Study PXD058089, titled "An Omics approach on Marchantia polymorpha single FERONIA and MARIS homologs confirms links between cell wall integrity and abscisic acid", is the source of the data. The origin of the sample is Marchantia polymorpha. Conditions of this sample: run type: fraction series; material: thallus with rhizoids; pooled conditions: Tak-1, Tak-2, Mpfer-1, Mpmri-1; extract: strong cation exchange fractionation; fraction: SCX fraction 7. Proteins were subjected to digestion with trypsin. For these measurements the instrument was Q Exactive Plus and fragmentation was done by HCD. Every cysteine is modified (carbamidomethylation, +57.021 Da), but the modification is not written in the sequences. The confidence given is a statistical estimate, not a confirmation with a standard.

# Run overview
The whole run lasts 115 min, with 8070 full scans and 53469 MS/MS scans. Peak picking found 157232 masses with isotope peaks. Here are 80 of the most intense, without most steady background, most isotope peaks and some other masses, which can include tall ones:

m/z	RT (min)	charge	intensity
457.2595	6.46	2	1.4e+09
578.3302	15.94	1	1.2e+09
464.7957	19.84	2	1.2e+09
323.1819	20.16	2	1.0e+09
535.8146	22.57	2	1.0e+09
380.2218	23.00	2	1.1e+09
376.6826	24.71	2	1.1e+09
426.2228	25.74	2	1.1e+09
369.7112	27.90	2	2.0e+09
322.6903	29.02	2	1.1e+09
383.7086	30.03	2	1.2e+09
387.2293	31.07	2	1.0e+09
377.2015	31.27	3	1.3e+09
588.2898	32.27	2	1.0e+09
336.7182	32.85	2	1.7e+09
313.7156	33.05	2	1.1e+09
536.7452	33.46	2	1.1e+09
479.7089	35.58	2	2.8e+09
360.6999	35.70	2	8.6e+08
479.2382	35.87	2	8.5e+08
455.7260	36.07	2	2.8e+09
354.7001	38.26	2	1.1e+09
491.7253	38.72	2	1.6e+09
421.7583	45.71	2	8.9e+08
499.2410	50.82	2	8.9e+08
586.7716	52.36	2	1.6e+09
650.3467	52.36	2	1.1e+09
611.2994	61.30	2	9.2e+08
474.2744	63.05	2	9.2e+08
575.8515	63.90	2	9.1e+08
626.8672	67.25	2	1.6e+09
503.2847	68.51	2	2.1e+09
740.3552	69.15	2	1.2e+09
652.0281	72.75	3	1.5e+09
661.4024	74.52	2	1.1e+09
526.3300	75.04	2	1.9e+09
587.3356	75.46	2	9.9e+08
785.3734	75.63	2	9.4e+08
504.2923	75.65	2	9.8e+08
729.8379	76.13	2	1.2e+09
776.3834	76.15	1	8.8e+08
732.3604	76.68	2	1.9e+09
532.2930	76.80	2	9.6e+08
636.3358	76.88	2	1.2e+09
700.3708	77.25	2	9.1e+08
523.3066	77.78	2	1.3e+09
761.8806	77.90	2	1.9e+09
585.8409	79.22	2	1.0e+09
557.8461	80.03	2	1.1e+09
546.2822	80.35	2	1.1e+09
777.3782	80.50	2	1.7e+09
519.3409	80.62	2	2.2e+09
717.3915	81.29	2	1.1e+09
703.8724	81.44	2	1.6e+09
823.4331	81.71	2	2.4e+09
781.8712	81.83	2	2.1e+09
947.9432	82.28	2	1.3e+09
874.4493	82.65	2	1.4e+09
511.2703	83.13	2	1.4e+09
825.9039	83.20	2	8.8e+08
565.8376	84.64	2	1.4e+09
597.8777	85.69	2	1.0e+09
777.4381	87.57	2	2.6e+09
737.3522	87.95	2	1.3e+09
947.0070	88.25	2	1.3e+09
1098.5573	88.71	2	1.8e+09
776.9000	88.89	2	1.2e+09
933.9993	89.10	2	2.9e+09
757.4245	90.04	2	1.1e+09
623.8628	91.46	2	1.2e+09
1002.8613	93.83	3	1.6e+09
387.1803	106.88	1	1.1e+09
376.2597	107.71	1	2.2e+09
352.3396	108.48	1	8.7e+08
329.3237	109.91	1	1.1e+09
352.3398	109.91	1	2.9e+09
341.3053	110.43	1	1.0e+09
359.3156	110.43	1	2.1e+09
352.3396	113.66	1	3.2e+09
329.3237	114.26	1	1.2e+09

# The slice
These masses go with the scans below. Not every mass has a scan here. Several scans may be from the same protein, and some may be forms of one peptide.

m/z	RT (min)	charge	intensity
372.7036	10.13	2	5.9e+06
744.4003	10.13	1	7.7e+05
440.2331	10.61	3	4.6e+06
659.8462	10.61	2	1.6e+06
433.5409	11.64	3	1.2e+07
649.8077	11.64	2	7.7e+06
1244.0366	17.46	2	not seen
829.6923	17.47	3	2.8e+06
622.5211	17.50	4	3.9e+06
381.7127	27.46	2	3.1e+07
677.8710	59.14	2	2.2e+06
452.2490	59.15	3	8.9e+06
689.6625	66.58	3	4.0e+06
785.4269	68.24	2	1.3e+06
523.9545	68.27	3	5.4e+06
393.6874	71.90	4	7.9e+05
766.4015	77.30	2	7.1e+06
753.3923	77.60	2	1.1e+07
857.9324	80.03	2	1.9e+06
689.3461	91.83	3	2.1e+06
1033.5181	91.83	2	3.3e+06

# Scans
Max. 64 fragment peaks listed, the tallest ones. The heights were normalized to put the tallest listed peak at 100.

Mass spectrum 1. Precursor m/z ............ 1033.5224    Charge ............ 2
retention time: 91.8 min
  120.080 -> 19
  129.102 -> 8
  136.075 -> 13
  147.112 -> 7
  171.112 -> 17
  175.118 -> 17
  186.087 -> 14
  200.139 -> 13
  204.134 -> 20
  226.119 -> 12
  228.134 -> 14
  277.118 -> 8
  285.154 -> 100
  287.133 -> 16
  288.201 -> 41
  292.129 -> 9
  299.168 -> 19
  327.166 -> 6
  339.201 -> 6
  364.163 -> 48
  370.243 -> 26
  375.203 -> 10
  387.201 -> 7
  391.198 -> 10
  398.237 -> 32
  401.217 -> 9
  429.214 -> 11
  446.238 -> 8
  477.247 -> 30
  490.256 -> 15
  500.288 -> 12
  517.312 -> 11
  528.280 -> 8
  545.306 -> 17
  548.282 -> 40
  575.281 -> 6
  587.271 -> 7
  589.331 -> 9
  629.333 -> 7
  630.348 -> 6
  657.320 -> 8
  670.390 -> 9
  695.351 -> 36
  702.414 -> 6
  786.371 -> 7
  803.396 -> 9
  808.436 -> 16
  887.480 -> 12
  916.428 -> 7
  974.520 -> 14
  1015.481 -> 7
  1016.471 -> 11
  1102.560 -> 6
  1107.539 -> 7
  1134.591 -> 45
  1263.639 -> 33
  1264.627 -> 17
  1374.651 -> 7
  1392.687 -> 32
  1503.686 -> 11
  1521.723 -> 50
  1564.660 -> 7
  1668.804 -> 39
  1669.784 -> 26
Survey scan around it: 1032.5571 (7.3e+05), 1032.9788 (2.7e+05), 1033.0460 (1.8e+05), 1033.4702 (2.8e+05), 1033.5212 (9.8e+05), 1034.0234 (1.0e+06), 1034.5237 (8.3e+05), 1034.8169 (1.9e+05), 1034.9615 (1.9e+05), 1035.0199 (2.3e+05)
Labelled peaks: {"120.080": "immonium F", "129.102": "y(1)-H2O", "147.112": "y(1)", "171.112": "b(2)", "186.087": "internal AN", "200.139": "internal NL-CO", "204.134": "y(2)", "226.119": "internal PQ", "228.134": "internal NL", "277.118": "internal FE", "285.154": "b(3)", "299.168": "internal ANL", "327.166": "internal TPQ", "339.201": "internal PQL", "364.163": "y(3)", "370.243": "a(4)", "375.203": "internal NLF", "398.237": "b(4)", "446.238": "internal ANLF", "477.247": "y(4)", "517.312": "a(5)", "528.280": "b(5)-NH3", "545.306": "b(5)", "548.282": "y(5)", "657.320": "b(6)-NH3", "670.390": "internal PQLFAL", "695.351": "y(6)", "786.371": "b(7)-NH3", "803.396": "b(7)", "808.436": "y(7)", "1015.481": "b(9)-H2O", "1134.591": "y(10)", "1263.639": "y(11)", "1392.687": "y(12)", "1521.723": "y(13)", "1668.804": "y(14)"}
Ranked matches:
1) VANLFEEETPQLFALCGK - 0.90
Source protein: DNA damage-binding protein 1 (AXG93_1838s1280, A0A176WEZ4)

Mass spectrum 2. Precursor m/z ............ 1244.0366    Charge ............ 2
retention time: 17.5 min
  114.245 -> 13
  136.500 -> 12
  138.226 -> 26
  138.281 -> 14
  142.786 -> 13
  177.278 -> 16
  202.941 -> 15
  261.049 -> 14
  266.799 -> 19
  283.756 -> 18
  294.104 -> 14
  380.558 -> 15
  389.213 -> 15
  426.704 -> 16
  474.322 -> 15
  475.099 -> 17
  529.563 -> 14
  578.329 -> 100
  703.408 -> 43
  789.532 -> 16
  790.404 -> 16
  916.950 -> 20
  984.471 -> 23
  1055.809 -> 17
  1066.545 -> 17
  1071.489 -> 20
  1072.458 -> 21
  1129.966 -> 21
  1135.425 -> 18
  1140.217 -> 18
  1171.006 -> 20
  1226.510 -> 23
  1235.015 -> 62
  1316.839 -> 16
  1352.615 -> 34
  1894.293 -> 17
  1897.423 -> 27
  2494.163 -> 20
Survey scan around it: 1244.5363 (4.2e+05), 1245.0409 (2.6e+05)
Labelled peaks: {"389.213": "y(4)", "790.404": "y(9)", "984.471": "y(11)", "1071.489": "y(12)", "1072.458": "y(23)(2+)", "1129.966": "y(24)(2+)", "1135.425": "b(11)", "1235.015": "precursor-H2O(2+)", "1352.615": "y(15)"}
Ranked matches:
1) VEDASSESSQDGSHSGHGSGSLGANK - 0.60
2) other - 0.40
Source protein: Uncharacterized protein (Mp_3g06930, A0AAF6AY61), if the peptide is right

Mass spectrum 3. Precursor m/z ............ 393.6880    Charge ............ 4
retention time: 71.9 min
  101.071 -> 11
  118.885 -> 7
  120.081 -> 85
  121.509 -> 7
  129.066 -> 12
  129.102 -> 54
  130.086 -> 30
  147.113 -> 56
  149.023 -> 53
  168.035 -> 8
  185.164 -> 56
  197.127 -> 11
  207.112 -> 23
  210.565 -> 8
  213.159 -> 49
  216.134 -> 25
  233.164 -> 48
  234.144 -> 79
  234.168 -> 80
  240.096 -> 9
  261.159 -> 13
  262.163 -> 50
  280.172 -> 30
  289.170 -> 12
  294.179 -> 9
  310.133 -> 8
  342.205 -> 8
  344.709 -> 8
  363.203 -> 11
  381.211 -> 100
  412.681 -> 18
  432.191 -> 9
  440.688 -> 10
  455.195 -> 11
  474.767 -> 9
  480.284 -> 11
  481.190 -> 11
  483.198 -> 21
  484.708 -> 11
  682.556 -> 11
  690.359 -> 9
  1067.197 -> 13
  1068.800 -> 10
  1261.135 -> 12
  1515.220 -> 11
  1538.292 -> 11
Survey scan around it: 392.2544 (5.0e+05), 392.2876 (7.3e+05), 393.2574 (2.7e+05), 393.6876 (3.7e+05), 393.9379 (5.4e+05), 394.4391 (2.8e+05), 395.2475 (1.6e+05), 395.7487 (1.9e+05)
Labelled peaks: none
Ranked matches: no confident match

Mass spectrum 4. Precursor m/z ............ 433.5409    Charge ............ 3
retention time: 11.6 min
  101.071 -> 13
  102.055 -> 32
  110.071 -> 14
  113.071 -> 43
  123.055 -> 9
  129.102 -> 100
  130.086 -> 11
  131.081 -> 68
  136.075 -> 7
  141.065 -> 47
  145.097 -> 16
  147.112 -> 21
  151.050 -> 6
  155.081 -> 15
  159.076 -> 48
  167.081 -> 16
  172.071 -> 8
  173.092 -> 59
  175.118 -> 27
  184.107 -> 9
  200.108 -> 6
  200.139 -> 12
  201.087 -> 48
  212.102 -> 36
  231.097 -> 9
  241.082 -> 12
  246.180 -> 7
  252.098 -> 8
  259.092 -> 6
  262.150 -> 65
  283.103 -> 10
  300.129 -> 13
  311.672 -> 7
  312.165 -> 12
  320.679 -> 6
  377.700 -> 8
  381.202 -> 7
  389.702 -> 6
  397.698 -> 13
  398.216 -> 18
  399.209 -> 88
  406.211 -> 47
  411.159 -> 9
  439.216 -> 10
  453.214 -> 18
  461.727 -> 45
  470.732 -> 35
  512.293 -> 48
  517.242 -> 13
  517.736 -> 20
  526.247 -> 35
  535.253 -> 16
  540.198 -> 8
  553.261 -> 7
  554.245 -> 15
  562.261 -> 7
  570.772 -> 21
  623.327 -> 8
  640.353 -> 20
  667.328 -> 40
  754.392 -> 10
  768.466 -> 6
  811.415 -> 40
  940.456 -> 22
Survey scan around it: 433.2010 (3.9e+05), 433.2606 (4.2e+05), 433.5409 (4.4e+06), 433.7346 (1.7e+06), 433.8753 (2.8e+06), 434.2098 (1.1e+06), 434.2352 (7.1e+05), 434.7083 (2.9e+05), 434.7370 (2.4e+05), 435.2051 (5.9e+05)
Labelled peaks: {"101.071": "immonium Q", "102.055": "immonium E", "110.071": "immonium H", "131.081": "a(2)", "141.065": "b(2)-H2O", "145.097": "internal TA-CO", "155.081": "internal TA-H2O", "159.076": "b(2)", "172.071": "internal GN", "173.092": "internal TA", "175.118": "y(1)", "200.108": "y(3)(2+)", "201.087": "internal AE", "212.102": "b(3)-H2O", "231.097": "internal EE-CO", "241.082": "internal EE-H2O", "259.092": "internal EE", "262.150": "y(2)", "300.129": "internal GNQ", "311.672": "y(5)-H2O(2+)", "312.165": "y(5)-NH3(2+)", "320.679": "y(5)(2+)", "377.700": "y(6)(2+)", "381.202": "y(3)-H2O", "397.698": "y(7)-NH3(2+)", "399.209": "y(3)", "406.211": "y(7)(2+)", "461.727": "y(8)-H2O(2+)", "470.732": "y(8)(2+)", "512.293": "y(4)", "526.247": "y(9)-H2O(2+)", "535.253": "y(9)(2+)", "562.261": "y(10)-NH3(2+)", "570.772": "y(10)(2+)", "623.327": "y(5)-NH3", "640.353": "y(5)", "754.392": "y(6)", "811.415": "y(7)", "940.456": "y(8)"}
Ranked matches:
1) GTAEEGNQLHSR - 0.99
Source protein: Uncharacterized protein (Mp_3g06930, A0AAF6AY61)

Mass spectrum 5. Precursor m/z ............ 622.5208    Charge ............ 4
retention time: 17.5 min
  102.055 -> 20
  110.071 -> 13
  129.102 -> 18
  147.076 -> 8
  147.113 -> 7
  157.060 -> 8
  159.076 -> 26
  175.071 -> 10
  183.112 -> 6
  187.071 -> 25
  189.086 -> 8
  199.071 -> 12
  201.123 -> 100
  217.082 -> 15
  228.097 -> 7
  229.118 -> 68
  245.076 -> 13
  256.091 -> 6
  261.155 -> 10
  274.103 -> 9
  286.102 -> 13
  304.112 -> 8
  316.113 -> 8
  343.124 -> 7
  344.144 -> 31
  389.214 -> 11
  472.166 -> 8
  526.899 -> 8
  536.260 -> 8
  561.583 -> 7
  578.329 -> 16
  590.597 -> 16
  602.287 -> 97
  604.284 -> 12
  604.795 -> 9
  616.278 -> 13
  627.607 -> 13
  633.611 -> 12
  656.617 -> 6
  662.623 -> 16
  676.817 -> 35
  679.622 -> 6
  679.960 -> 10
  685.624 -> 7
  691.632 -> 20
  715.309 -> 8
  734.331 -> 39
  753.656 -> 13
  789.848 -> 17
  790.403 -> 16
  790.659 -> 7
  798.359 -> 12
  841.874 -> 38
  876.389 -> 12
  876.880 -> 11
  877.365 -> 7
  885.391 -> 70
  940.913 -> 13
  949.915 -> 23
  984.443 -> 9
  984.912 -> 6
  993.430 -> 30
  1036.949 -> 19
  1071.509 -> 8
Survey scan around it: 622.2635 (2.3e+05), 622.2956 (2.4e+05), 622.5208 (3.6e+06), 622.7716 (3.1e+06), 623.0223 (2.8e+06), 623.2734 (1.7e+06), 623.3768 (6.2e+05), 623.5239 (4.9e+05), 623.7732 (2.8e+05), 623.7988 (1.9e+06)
Labelled peaks: {"102.055": "immonium E", "110.071": "immonium H", "129.102": "y(1)-H2O", "147.076": "internal SS-CO", "147.113": "y(1)", "157.060": "internal SS-H2O", "159.076": "internal AS", "175.071": "internal SS", "187.071": "internal DA", "189.086": "internal SE-CO", "199.071": "internal SE-H2O", "201.123": "a(2)", "217.082": "internal SE", "229.118": "b(2)", "245.076": "internal ED", "256.091": "internal DAS-H2O", "261.155": "y(2)", "274.103": "internal DAS", "286.102": "internal SSE-H2O", "304.112": "internal SSE", "316.113": "internal EDA", "344.144": "b(3)", "389.214": "y(4)", "536.260": "y(12)(2+)", "561.583": "y(18)(3+)", "590.597": "y(19)(3+)", "604.795": "y(13)(2+)", "633.611": "y(20)(3+)", "662.623": "y(21)(3+)", "676.817": "y(15)(2+)", "691.632": "y(22)(3+)", "715.309": "y(23)(3+)", "734.331": "y(16)(2+)", "753.656": "y(24)(3+)", "789.848": "y(17)-NH3(2+)", "790.403": "y(9)", "798.359": "y(17)(2+)", "841.874": "y(18)(2+)", "876.389": "y(19)-H2O(2+)", "876.880": "y(19)-NH3(2+)", "885.391": "y(19)(2+)", "940.913": "y(20)-H2O(2+)", "949.915": "y(20)(2+)", "984.912": "y(21)-NH3(2+)", "993.430": "y(21)(2+)", "1036.949": "y(22)(2+)", "1071.509": "y(12)"}
Ranked matches:
1) VEDASSESSQDGSHSGHGSGSLGANK - 0.99
Source protein: Uncharacterized protein (Mp_3g06930, A0AAF6AY61)

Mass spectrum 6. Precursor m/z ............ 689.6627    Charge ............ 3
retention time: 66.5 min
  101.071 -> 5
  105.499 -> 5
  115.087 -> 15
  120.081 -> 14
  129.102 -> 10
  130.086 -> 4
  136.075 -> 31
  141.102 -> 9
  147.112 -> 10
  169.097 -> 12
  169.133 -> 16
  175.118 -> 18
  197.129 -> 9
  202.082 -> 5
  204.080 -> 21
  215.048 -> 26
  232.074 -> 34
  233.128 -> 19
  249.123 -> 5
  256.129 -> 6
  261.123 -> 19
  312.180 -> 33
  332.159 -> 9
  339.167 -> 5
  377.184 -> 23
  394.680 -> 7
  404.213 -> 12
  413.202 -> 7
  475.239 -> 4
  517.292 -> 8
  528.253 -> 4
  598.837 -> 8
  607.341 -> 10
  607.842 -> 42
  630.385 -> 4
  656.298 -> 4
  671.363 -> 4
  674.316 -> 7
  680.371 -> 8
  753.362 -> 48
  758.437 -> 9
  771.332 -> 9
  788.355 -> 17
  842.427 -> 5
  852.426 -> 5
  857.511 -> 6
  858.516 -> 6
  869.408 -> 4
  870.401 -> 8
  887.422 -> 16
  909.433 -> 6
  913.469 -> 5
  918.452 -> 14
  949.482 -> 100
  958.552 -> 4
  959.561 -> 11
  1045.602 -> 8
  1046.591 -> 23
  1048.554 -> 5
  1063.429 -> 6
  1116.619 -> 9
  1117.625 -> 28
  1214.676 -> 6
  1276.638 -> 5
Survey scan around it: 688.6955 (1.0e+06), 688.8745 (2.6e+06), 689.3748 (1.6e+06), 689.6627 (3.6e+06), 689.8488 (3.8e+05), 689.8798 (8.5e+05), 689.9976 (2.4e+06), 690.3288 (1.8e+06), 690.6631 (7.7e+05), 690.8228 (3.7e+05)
Labelled peaks: {"101.071": "immonium Q", "120.081": "immonium F", "175.118": "y(1)", "204.080": "a(2)", "232.074": "b(2)", "312.180": "y(2)", "377.184": "y(6)(2+)", "413.202": "internal PVDT", "475.239": "y(8)(2+)", "528.253": "y(4)", "674.316": "internal PVDTFN", "753.362": "y(6)", "852.426": "y(7)", "918.452": "y(16)(2+)", "949.482": "y(8)", "1048.554": "y(9)", "1276.638": "y(11)"}
Ranked matches:
1) ACPVDTFNNVPVPQTDHR - 0.99
Source protein: Uncharacterized protein (Mp_3g06930, A0AAF6AY61)

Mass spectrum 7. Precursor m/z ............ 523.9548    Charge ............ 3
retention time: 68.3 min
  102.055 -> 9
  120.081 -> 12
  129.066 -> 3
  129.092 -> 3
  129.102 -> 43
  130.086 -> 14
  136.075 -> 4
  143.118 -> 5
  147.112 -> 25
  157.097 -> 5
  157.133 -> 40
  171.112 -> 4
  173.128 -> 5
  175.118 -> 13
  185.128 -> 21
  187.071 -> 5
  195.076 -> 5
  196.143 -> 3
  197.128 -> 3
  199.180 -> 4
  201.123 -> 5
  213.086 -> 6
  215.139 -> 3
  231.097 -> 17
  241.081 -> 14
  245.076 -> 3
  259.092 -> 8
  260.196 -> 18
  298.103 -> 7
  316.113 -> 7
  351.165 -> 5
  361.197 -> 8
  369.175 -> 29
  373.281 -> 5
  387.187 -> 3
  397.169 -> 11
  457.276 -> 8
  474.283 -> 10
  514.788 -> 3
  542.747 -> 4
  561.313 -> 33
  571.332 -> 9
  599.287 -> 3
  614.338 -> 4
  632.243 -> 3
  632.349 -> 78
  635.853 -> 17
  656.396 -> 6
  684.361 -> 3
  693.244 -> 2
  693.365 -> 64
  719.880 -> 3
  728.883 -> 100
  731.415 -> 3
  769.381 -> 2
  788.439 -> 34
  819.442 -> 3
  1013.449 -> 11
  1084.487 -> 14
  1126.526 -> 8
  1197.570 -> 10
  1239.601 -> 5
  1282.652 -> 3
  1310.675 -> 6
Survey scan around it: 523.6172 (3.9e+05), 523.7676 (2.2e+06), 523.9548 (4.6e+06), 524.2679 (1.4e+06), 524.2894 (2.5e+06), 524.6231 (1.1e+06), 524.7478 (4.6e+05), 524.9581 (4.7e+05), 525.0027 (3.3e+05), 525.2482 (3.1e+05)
Labelled peaks: {"102.055": "immonium E", "129.102": "y(1)-H2O", "130.086": "y(1)-NH3", "147.112": "y(1)", "157.133": "a(2)", "185.128": "b(2)", "187.071": "internal AD", "245.076": "internal DE", "260.196": "y(2)", "373.281": "y(3)", "457.276": "y(8)(2+)", "514.788": "y(9)(2+)", "571.332": "y(10)(2+)", "599.287": "b(11)(2+)", "635.853": "y(11)(2+)", "656.396": "y(6)", "684.361": "y(12)-H2O(2+)", "693.365": "y(12)(2+)", "719.880": "y(13)-H2O(2+)", "728.883": "y(13)(2+)", "1197.570": "b(11)"}
Ranked matches:
1) IADELDRTPGEILK - 0.99
Source protein: DNA damage-binding protein 1 (AXG93_1838s1280, A0A176WEZ4)
Probable second peptide in the scan: EEGVASLWR [z=2] - y(1) 175.118, b(2) 259.092, b(3) 316.113, y(2) 361.197, y(3) 474.283, y(4) 561.313, y(5) 632.349, y(6) 731.415, y(7) 788.439

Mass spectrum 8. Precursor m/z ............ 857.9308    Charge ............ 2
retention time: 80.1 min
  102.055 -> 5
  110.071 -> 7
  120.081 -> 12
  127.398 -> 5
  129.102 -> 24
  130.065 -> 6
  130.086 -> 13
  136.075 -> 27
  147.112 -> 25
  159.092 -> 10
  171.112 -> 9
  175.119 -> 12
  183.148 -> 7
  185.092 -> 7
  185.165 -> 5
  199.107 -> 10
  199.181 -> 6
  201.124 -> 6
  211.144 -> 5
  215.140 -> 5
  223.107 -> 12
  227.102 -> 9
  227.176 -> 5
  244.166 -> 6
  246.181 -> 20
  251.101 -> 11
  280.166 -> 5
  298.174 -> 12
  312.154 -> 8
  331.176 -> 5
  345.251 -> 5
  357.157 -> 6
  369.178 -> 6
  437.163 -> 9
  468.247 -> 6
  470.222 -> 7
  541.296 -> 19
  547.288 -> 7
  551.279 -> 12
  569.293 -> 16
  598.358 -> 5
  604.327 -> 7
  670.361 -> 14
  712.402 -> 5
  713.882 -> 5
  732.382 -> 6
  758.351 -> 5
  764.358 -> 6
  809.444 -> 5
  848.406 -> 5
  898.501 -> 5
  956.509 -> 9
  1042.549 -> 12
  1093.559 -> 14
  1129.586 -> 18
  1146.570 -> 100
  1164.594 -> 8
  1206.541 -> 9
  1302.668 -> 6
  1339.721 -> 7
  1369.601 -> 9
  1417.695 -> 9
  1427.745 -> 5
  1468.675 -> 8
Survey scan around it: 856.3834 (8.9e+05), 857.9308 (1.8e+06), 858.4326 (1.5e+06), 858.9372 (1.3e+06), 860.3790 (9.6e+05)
Labelled peaks: {"120.081": "immonium F", "171.112": "a(2)", "175.119": "y(1)", "199.107": "b(2)", "280.166": "b(3)-H2O", "298.174": "b(3)", "312.154": "internal PVD", "369.178": "internal PVDG", "468.247": "internal PVDGV", "470.222": "b(5)", "541.296": "a(6)", "551.279": "b(6)-H2O", "569.293": "b(6)", "604.327": "y(5)", "764.358": "y(6)", "1146.570": "y(10)", "1302.668": "y(12)", "1417.695": "y(13)"}
Ranked matches:
1) TPVDGVPTALCPFQGR - 0.95
Source protein: DNA damage-binding protein 1 (AXG93_1838s1280, A0A176WEZ4)
Probable second peptide in the scan: SYADLAHFETAYVVK [z=2] - y(1) 147.112, y(2) 246.181, b(2) 251.101, y(3) 345.251, b(4) 437.163, b(7) 758.351, y(7) 809.444, y(8) 956.509, y(9) 1093.559, b(11) 1206.541, b(12) 1369.601, b(13) 1468.675

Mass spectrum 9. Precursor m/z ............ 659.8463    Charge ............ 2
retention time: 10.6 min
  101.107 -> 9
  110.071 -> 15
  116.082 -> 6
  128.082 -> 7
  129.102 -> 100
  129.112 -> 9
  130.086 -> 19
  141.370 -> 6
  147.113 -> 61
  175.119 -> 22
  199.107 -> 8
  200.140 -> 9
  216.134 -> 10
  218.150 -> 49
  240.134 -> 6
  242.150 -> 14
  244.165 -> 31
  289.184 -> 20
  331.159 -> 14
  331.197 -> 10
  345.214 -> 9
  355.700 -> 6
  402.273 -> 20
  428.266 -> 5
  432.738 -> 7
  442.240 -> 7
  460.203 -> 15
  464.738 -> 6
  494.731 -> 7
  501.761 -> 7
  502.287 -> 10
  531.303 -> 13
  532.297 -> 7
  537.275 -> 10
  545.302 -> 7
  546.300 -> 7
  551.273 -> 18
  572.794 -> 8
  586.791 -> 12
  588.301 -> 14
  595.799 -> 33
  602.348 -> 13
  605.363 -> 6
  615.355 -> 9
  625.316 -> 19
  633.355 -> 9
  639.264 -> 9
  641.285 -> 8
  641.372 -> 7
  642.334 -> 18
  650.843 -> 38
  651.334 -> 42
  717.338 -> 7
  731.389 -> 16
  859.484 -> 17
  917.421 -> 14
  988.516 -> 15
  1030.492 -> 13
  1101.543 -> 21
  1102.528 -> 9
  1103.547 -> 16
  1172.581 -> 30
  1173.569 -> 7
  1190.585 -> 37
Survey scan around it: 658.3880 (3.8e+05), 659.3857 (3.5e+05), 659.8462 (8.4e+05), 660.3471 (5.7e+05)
Labelled peaks: {"101.107": "a(1)", "129.102": "y(1)-H2O", "130.086": "y(1)-NH3", "147.113": "y(1)", "199.107": "b(2)-NH3", "200.140": "y(2)-H2O", "216.134": "b(2)", "218.150": "y(2)", "289.184": "y(3)", "331.159": "b(3)", "402.273": "y(4)", "460.203": "b(4)", "531.303": "y(5)", "551.273": "b(10)(2+)", "586.791": "b(11)(2+)", "588.301": "b(5)", "595.799": "y(11)(2+)", "602.348": "y(6)", "650.843": "precursor-H2O(2+)", "651.334": "precursor-NH3(2+)", "717.338": "b(6)", "731.389": "y(7)", "859.484": "y(8)", "917.421": "b(8)", "988.516": "y(9)", "1030.492": "b(9)", "1101.543": "b(10)", "1103.547": "y(10)", "1172.581": "b(11)", "1173.569": "y(11)-NH3", "1190.585": "y(11)"}
Ranked matches:
1) KSDEKEAELAAK - 0.99
Source protein: C3H1-type domain-containing protein (AXG93_2446s1180, A0A176W9I8)

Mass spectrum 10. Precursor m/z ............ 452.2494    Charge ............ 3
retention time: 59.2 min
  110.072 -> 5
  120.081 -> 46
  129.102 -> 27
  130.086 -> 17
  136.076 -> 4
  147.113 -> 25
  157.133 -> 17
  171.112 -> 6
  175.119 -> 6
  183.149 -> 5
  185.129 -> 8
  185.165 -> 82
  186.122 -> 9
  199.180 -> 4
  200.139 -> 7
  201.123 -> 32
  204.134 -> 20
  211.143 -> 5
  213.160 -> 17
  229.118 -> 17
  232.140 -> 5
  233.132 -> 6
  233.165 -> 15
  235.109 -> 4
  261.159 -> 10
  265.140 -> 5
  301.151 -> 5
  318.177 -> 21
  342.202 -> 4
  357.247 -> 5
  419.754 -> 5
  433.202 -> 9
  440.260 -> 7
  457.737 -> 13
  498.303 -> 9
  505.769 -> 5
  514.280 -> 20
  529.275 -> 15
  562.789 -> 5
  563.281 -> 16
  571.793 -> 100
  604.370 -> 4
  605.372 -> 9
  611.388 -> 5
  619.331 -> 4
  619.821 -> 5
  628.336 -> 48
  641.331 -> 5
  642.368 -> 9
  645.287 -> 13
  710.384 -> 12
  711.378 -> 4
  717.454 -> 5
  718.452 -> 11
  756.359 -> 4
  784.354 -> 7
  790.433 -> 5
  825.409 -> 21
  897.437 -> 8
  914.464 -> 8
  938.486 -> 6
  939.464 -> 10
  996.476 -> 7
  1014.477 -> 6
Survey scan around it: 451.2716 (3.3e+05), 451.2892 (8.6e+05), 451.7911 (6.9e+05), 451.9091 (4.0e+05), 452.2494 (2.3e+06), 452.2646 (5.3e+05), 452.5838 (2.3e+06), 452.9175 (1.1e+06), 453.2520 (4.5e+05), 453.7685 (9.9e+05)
Labelled peaks: {"129.102": "y(1)-H2O", "130.086": "y(1)-NH3", "147.113": "y(1)", "185.165": "a(2)", "186.122": "y(2)-H2O", "201.123": "internal LD-CO", "204.134": "y(2)", "213.160": "b(2)", "229.118": "internal LD", "301.151": "y(3)-NH3", "318.177": "y(3)", "342.202": "internal LDI", "433.202": "y(4)", "457.737": "y(8)(2+)", "498.303": "internal DILR", "505.769": "y(9)-NH3(2+)", "514.280": "y(9)(2+)", "562.789": "y(10)-H2O(2+)", "563.281": "y(10)-NH3(2+)", "571.793": "y(10)(2+)", "619.331": "y(11)-H2O(2+)", "619.821": "y(11)-NH3(2+)", "628.336": "y(11)(2+)", "645.287": "y(6)", "784.354": "y(7)-NH3", "897.437": "y(8)-NH3", "914.464": "y(8)"}
Ranked matches:
1) VLDILRPDDNGK - 0.99
Source protein: DNA damage-binding protein 1 (AXG93_1838s1280, A0A176WEZ4)

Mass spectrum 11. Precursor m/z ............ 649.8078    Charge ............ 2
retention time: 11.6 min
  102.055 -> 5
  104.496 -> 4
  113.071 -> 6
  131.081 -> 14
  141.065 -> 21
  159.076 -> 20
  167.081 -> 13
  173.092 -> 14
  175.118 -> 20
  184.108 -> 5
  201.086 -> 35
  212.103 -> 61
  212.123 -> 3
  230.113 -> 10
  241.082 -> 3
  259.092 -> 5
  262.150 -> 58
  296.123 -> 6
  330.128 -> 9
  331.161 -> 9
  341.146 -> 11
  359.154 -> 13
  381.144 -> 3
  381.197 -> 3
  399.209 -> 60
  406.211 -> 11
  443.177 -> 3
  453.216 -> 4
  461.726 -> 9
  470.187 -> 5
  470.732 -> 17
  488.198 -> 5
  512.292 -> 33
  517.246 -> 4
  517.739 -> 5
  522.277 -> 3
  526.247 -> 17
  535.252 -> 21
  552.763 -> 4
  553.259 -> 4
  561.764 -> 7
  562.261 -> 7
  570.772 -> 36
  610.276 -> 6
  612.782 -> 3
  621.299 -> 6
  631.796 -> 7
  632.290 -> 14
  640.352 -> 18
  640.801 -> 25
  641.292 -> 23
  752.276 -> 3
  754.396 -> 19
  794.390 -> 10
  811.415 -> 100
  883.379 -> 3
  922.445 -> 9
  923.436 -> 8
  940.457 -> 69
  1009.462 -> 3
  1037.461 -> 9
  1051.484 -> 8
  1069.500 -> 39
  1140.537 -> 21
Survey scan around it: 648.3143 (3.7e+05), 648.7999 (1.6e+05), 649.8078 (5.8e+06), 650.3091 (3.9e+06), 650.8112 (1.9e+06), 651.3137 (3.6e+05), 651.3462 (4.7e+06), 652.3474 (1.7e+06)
The same neutral mass as scan 4, at another charge and at about the same time. Shared peaks include scan 4's y(5), y(6), y(7), y(7)(2+), y(8), y(8)(2+), y(9)(2+) and y(10)(2+).
Labelled peaks: {"102.055": "immonium E", "131.081": "a(2)", "141.065": "b(2)-H2O", "159.076": "b(2)", "173.092": "internal TA", "175.118": "y(1)", "201.086": "internal AE", "212.103": "b(3)-H2O", "230.113": "b(3)", "241.082": "internal EE-H2O", "259.092": "internal EE", "262.150": "y(2)", "330.128": "internal AEE", "331.161": "a(4)", "341.146": "b(4)-H2O", "359.154": "b(4)", "381.197": "y(3)-H2O", "399.209": "y(3)", "406.211": "y(7)(2+)", "461.726": "y(8)-H2O(2+)", "470.187": "b(5)-H2O", "470.732": "y(8)(2+)", "488.198": "b(5)", "512.292": "y(4)", "526.247": "y(9)-H2O(2+)", "535.252": "y(9)(2+)", "561.764": "y(10)-H2O(2+)", "562.261": "y(10)-NH3(2+)", "570.772": "y(10)(2+)", "612.782": "y(11)-NH3(2+)", "621.299": "y(11)(2+)", "640.352": "y(5)", "640.801": "precursor-H2O(2+)", "641.292": "precursor-NH3(2+)", "754.396": "y(6)", "794.390": "y(7)-NH3", "811.415": "y(7)", "883.379": "b(9)-NH3", "922.445": "y(8)-H2O", "923.436": "y(8)-NH3", "940.457": "y(8)", "1009.462": "a(10)", "1037.461": "b(10)", "1051.484": "y(9)-H2O", "1069.500": "y(9)", "1140.537": "y(10)"}
Ranked matches:
1) GTAEEGNQLHSR - 0.99
Source protein: Uncharacterized protein (Mp_3g06930, A0AAF6AY61)

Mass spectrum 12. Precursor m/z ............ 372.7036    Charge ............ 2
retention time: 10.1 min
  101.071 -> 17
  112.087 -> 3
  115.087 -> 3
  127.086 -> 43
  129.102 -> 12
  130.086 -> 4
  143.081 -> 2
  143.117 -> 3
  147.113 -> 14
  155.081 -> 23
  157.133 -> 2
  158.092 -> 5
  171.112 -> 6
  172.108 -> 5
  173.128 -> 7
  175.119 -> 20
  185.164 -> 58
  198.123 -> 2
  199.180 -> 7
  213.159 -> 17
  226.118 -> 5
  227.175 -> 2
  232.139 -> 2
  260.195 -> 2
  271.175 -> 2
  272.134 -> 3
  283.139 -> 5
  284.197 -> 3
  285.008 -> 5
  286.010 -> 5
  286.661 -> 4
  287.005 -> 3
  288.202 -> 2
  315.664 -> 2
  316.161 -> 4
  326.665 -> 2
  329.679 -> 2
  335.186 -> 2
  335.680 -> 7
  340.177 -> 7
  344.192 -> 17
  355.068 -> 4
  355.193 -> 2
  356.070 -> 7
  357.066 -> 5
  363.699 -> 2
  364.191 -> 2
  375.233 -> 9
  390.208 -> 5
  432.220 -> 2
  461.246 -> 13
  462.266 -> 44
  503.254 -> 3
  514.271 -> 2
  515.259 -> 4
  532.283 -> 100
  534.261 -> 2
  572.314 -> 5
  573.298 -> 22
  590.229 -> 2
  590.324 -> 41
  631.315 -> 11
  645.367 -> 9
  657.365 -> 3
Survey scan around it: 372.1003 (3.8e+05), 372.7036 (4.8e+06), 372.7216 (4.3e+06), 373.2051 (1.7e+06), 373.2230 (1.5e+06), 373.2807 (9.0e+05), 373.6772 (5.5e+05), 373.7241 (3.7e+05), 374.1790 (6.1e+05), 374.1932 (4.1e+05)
Labelled peaks: {"101.071": "immonium Q", "112.087": "immonium R-NH3", "127.086": "a(2)", "155.081": "b(2)", "158.092": "y(1)-NH3", "175.119": "y(1)", "198.123": "internal PQ-CO", "226.118": "internal PQ", "271.175": "y(2)-NH3", "283.139": "b(3)", "286.661": "y(5)-H2O(2+)", "288.202": "y(2)", "335.186": "y(6)-H2O(2+)", "335.680": "y(6)-NH3(2+)", "344.192": "y(6)(2+)", "363.699": "precursor-H2O(2+)", "364.191": "precursor-NH3(2+)", "375.233": "y(3)", "462.266": "y(4)", "572.314": "y(5)-H2O", "573.298": "y(5)-NH3", "590.324": "y(5)"}
Ranked matches:
1) GPQSSLR - 0.99
Source protein: DNA damage-binding protein 1 (AXG93_1838s1280, A0A176WEZ4)
Probable second peptide in the scan: VIAATNR [z=2] - b(2) 213.159, b(3) 284.197, y(3) 390.208, y(4) 461.246, y(5) 532.283, y(6) 645.367

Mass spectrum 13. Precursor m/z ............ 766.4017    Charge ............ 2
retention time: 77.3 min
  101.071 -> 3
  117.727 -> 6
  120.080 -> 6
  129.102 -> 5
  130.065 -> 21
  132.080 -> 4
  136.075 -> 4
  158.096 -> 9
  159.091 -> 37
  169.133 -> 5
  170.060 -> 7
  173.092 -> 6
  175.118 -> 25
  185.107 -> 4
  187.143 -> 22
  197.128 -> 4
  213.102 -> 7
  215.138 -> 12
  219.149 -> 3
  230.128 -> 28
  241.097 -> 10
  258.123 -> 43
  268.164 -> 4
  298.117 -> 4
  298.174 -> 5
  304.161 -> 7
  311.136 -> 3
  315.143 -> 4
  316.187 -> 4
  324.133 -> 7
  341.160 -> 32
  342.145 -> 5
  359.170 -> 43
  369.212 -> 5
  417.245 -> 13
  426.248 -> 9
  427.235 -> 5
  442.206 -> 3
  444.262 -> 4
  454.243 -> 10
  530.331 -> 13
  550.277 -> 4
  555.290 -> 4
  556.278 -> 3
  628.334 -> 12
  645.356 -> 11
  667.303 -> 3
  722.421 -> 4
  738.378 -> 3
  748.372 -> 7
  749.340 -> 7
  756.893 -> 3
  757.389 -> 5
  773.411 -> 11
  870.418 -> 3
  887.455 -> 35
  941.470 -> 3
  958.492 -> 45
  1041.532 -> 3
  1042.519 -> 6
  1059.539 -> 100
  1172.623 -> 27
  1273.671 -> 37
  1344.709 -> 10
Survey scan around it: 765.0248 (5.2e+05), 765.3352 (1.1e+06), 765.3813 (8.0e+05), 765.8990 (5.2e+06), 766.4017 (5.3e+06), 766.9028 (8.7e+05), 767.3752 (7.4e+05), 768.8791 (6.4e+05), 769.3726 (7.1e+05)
Labelled peaks: {"101.071": "immonium Q", "159.091": "immonium W", "173.092": "internal AT", "175.118": "y(1)", "187.143": "internal TI-CO", "197.128": "internal TI-H2O", "215.138": "internal TI", "230.128": "a(2)", "258.123": "b(2)", "298.174": "internal TIT-H2O", "304.161": "y(2)", "316.187": "internal TIT", "341.160": "b(3)-H2O", "359.170": "b(3)", "417.245": "y(3)", "454.243": "b(4)-H2O", "530.331": "y(4)", "555.290": "b(5)-H2O", "628.334": "y(5)-NH3", "645.356": "y(5)", "756.893": "precursor-H2O(2+)", "757.389": "precursor-NH3(2+)", "773.411": "y(6)", "887.455": "y(7)", "941.470": "y(8)-NH3", "958.492": "y(8)", "1041.532": "y(9)-H2O", "1042.519": "y(9)-NH3", "1059.539": "y(9)", "1172.623": "y(10)", "1273.671": "y(11)", "1344.709": "y(12)"}
Ranked matches:
1) WATITANQDILER via the M+1 peak - 0.99
Source protein: Uncharacterized protein (Mp_3g06930, A0AAF6AY61)

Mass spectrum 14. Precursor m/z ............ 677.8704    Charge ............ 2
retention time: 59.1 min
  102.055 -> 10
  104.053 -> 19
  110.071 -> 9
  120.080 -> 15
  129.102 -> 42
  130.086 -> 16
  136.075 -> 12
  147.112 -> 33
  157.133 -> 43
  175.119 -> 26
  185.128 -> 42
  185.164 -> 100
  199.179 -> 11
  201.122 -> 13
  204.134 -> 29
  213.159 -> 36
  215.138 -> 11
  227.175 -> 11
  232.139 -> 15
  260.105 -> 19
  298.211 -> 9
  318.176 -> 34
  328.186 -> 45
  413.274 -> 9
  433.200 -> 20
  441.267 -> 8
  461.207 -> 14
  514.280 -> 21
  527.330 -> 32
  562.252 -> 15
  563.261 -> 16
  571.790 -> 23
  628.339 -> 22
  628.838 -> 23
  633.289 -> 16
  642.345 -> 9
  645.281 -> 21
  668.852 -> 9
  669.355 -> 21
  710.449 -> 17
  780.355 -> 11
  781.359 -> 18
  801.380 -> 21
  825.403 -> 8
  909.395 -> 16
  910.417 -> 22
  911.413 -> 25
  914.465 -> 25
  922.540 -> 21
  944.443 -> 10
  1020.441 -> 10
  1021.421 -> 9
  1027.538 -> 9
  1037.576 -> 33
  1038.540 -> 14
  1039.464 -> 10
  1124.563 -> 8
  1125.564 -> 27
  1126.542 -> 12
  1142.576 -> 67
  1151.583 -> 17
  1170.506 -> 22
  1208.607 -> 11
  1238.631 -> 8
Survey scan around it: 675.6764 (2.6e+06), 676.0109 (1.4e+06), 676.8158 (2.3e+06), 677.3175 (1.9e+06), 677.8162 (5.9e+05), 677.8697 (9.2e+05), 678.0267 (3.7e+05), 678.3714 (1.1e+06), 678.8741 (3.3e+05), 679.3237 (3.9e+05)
Same neutral mass as scan 10, in a different charge state and at about the same time. Shared peaks include scan 10's y(2), y(3), y(4), y(6), y(8), y(9)(2+), y(10)(2+) and y(11)(2+).
Labelled peaks: {"129.102": "y(1)-H2O", "130.086": "y(1)-NH3", "147.112": "y(1)", "185.164": "a(2)", "199.179": "internal IL-CO", "204.134": "y(2)", "213.159": "b(2)", "227.175": "internal IL", "318.176": "y(3)", "328.186": "b(3)", "413.274": "a(4)", "433.200": "y(4)", "441.267": "b(4)", "514.280": "y(9)(2+)", "571.790": "y(10)(2+)", "628.339": "y(11)(2+)", "628.838": "y(11)(2+) 13C", "645.281": "y(6)", "668.852": "precursor-H2O(2+)", "669.355": "precursor-NH3(2+)", "710.449": "b(6)", "801.380": "y(7)", "914.465": "y(8)", "922.540": "b(8)", "1027.538": "y(9)", "1124.563": "y(10)-H2O", "1125.564": "y(10)-NH3", "1142.576": "y(10)", "1151.583": "b(10)", "1208.607": "b(11)", "1238.631": "y(11)-NH3"}
Ranked matches:
1) VLDILRPDDNGK - 0.99
Source protein: DNA damage-binding protein 1 (AXG93_1838s1280, A0A176WEZ4)
Probable second peptide in the scan: AIMQEFATGGGDR [z=2] - y(1) 175.119, b(2) 185.128, y(5) 461.207, y(6) 562.252, y(7) 633.289, y(8) 780.355

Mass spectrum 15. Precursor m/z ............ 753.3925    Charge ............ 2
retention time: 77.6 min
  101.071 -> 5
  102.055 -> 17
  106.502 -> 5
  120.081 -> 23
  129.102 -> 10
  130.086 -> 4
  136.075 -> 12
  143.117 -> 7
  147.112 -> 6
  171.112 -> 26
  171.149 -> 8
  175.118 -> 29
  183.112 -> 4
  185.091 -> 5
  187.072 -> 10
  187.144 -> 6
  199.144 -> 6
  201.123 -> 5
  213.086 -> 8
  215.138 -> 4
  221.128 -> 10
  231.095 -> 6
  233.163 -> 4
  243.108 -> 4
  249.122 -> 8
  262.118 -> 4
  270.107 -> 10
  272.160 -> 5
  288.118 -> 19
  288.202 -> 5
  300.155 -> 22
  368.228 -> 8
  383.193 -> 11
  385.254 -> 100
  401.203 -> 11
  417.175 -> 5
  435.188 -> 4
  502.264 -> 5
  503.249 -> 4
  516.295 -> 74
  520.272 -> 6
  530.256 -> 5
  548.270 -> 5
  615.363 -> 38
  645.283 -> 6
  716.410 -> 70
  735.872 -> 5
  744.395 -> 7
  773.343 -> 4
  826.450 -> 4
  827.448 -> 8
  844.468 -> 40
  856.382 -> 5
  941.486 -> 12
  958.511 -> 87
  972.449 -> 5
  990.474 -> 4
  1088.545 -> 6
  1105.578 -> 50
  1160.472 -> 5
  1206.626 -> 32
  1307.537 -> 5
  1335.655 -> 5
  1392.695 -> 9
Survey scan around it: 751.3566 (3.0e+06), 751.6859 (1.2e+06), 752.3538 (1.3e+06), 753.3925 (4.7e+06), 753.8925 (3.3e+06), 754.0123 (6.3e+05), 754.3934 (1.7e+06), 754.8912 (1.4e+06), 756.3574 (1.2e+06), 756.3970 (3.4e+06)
Labelled peaks: {"101.071": "immonium Q", "102.055": "immonium E", "120.081": "immonium F", "143.117": "a(2)", "171.112": "b(2)", "175.118": "y(1)", "183.112": "internal TV-H2O", "187.072": "internal GE", "201.123": "internal TV", "213.086": "internal ET-H2O", "221.128": "internal TF-CO", "231.095": "internal ET", "243.108": "internal NQ", "249.122": "internal TF", "262.118": "internal FN", "270.107": "internal GET-H2O", "272.160": "a(3)", "288.118": "internal GET", "288.202": "y(2)", "300.155": "b(3)", "368.228": "y(3)-NH3", "383.193": "b(4)-H2O", "385.254": "y(3)", "401.203": "b(4)", "435.188": "internal GETF", "516.295": "y(4)", "520.272": "a(5)", "530.256": "b(5)-H2O", "548.270": "b(5)", "615.363": "y(5)", "645.283": "b(6)-NH3", "716.410": "y(6)", "773.343": "b(7)-NH3", "826.450": "y(7)-H2O", "827.448": "y(7)-NH3", "844.468": "y(7)", "941.486": "y(8)-NH3", "958.511": "y(8)", "1088.545": "y(9)-NH3", "1105.578": "y(9)", "1206.626": "y(10)", "1392.695": "y(12)"}
Ranked matches:
1) LGETFNQTVMPLR - 0.99
Source protein: DNA damage-binding protein 1 (AXG93_1838s1280, A0A176WEZ4)

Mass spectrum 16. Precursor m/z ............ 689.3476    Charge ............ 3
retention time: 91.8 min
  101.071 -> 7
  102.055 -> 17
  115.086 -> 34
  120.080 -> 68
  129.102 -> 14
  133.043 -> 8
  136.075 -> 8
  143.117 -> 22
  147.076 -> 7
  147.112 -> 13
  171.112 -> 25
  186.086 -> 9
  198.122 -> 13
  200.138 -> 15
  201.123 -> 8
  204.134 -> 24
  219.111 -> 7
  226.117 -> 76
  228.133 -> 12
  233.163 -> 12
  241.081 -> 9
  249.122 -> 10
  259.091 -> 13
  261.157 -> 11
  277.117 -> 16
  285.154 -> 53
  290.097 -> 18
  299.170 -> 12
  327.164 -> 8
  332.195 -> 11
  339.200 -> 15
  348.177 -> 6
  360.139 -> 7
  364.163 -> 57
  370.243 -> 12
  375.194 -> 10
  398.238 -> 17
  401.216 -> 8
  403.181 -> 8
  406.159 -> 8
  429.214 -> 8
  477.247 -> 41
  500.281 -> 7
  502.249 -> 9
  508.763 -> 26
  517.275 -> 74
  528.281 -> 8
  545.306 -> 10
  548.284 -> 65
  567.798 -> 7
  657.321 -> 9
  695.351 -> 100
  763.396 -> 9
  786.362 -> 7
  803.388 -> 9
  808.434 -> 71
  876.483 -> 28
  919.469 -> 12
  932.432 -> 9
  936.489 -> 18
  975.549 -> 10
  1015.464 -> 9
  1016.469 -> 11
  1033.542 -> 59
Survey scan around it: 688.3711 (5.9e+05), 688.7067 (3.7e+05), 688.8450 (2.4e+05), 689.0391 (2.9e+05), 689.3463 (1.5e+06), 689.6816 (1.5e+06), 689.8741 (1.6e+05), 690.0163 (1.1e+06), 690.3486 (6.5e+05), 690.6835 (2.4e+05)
The same neutral mass as scan 1, at another charge and at about the same time. The peaks in common include scan 1's b(7), y(1), y(2), y(3), y(4), y(5), y(6) and y(7).
Labelled peaks: {"101.071": "immonium Q", "102.055": "immonium E", "120.080": "immonium F", "129.102": "y(1)-H2O", "133.043": "immonium C(cam)", "143.117": "a(2)", "147.112": "y(1)", "171.112": "b(2)", "186.086": "internal AN", "198.122": "internal PQ-CO", "200.138": "internal NL-CO", "204.134": "y(2)", "219.111": "internal FA", "226.117": "internal PQ", "228.133": "internal NL", "233.163": "internal LF-CO", "241.081": "internal EE-H2O", "249.122": "internal FE-CO", "259.091": "internal EE", "261.157": "internal LF", "277.117": "internal FE", "285.154": "b(3)", "299.170": "internal ANL", "327.164": "internal TPQ", "332.195": "internal LFA", "339.200": "internal PQL", "348.177": "y(6)(2+)", "360.139": "internal EET", "364.163": "y(3)", "370.243": "a(4)", "398.238": "b(4)", "406.159": "internal FEE", "477.247": "y(4)", "508.763": "y(9)-NH3(2+)", "517.275": "y(9)(2+)", "528.281": "b(5)-NH3", "545.306": "b(5)", "548.284": "y(5)", "567.798": "y(10)(2+)", "657.321": "b(6)-NH3", "695.351": "y(6)", "786.362": "b(7)-NH3", "803.388": "b(7)", "808.434": "y(7)", "919.469": "y(8)-NH3", "932.432": "b(8)", "936.489": "y(8)", "1015.464": "b(9)-H2O", "1016.469": "b(9)-H2O 13C", "1033.542": "y(9)"}
Ranked matches:
1) VANLFEEETPQLFALCGK - 0.99
Source protein: DNA damage-binding protein 1 (AXG93_1838s1280, A0A176WEZ4)
Probable second peptide in the scan: SSDLVLMVLDASK [z=2] - b(3) 290.097, b(4) 403.181, b(5) 502.249, y(7) 763.396, y(8) 876.483, y(9) 975.549

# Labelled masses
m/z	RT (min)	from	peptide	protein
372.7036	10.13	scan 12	GPQSSLR	DNA damage-binding protein 1 (A0A176WEZ4)
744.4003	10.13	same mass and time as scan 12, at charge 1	GPQSSLR	DNA damage-binding protein 1 (A0A176WEZ4)
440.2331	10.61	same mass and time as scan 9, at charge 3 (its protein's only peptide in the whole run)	KSDEKEAELAAK	C3H1-type domain-containing protein (A0A176W9I8) (rests on one peptide)
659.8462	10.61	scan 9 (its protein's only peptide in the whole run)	KSDEKEAELAAK	C3H1-type domain-containing protein (A0A176W9I8) (rests on one peptide)
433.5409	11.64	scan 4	GTAEEGNQLHSR	Uncharacterized protein (A0AAF6AY61)
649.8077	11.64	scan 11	GTAEEGNQLHSR	Uncharacterized protein (A0AAF6AY61)
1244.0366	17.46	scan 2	VEDASSESSQDGSHSGHGSGSLGANK (uncertain)	Uncharacterized protein (A0AAF6AY61), if the peptide is right
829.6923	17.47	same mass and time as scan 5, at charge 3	VEDASSESSQDGSHSGHGSGSLGANK	Uncharacterized protein (A0AAF6AY61)
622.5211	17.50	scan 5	VEDASSESSQDGSHSGHGSGSLGANK	Uncharacterized protein (A0AAF6AY61)
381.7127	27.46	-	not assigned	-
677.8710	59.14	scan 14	VLDILRPDDNGK	DNA damage-binding protein 1 (A0A176WEZ4)
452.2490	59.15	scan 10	VLDILRPDDNGK	DNA damage-binding protein 1 (A0A176WEZ4)
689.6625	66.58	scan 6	ACPVDTFNNVPVPQTDHR	Uncharacterized protein (A0AAF6AY61)
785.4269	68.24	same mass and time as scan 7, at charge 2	IADELDRTPGEILK	DNA damage-binding protein 1 (A0A176WEZ4)
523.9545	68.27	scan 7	IADELDRTPGEILK	DNA damage-binding protein 1 (A0A176WEZ4)
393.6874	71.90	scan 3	not assigned	-
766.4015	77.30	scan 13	WATITANQDILER via the M+1 peak	Uncharacterized protein (A0AAF6AY61)
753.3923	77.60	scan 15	LGETFNQTVMPLR	DNA damage-binding protein 1 (A0A176WEZ4)
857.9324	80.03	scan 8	TPVDGVPTALCPFQGR	DNA damage-binding protein 1 (A0A176WEZ4)
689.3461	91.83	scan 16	VANLFEEETPQLFALCGK	DNA damage-binding protein 1 (A0A176WEZ4)
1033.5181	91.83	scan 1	VANLFEEETPQLFALCGK	DNA damage-binding protein 1 (A0A176WEZ4)

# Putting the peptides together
- Scans 1, 7, 8, 10, 12, 14, 15 and 16: 6 peptides of DNA damage-binding protein 1 (AXG93_1838s1280, A0A176WEZ4). These scans cover residues 37-48, 411-435, 766-778, 941-956 and 1191-1204 of its 1214 residues.
- Scans 4, 5, 6, 11 and 13: 4 peptides of Uncharacterized protein (Mp_3g06930, A0AAF6AY61). These scans cover residues 9-20, 26-51, 91-103 and 610-627 of its 863 residues. Scan 2 may belong here too.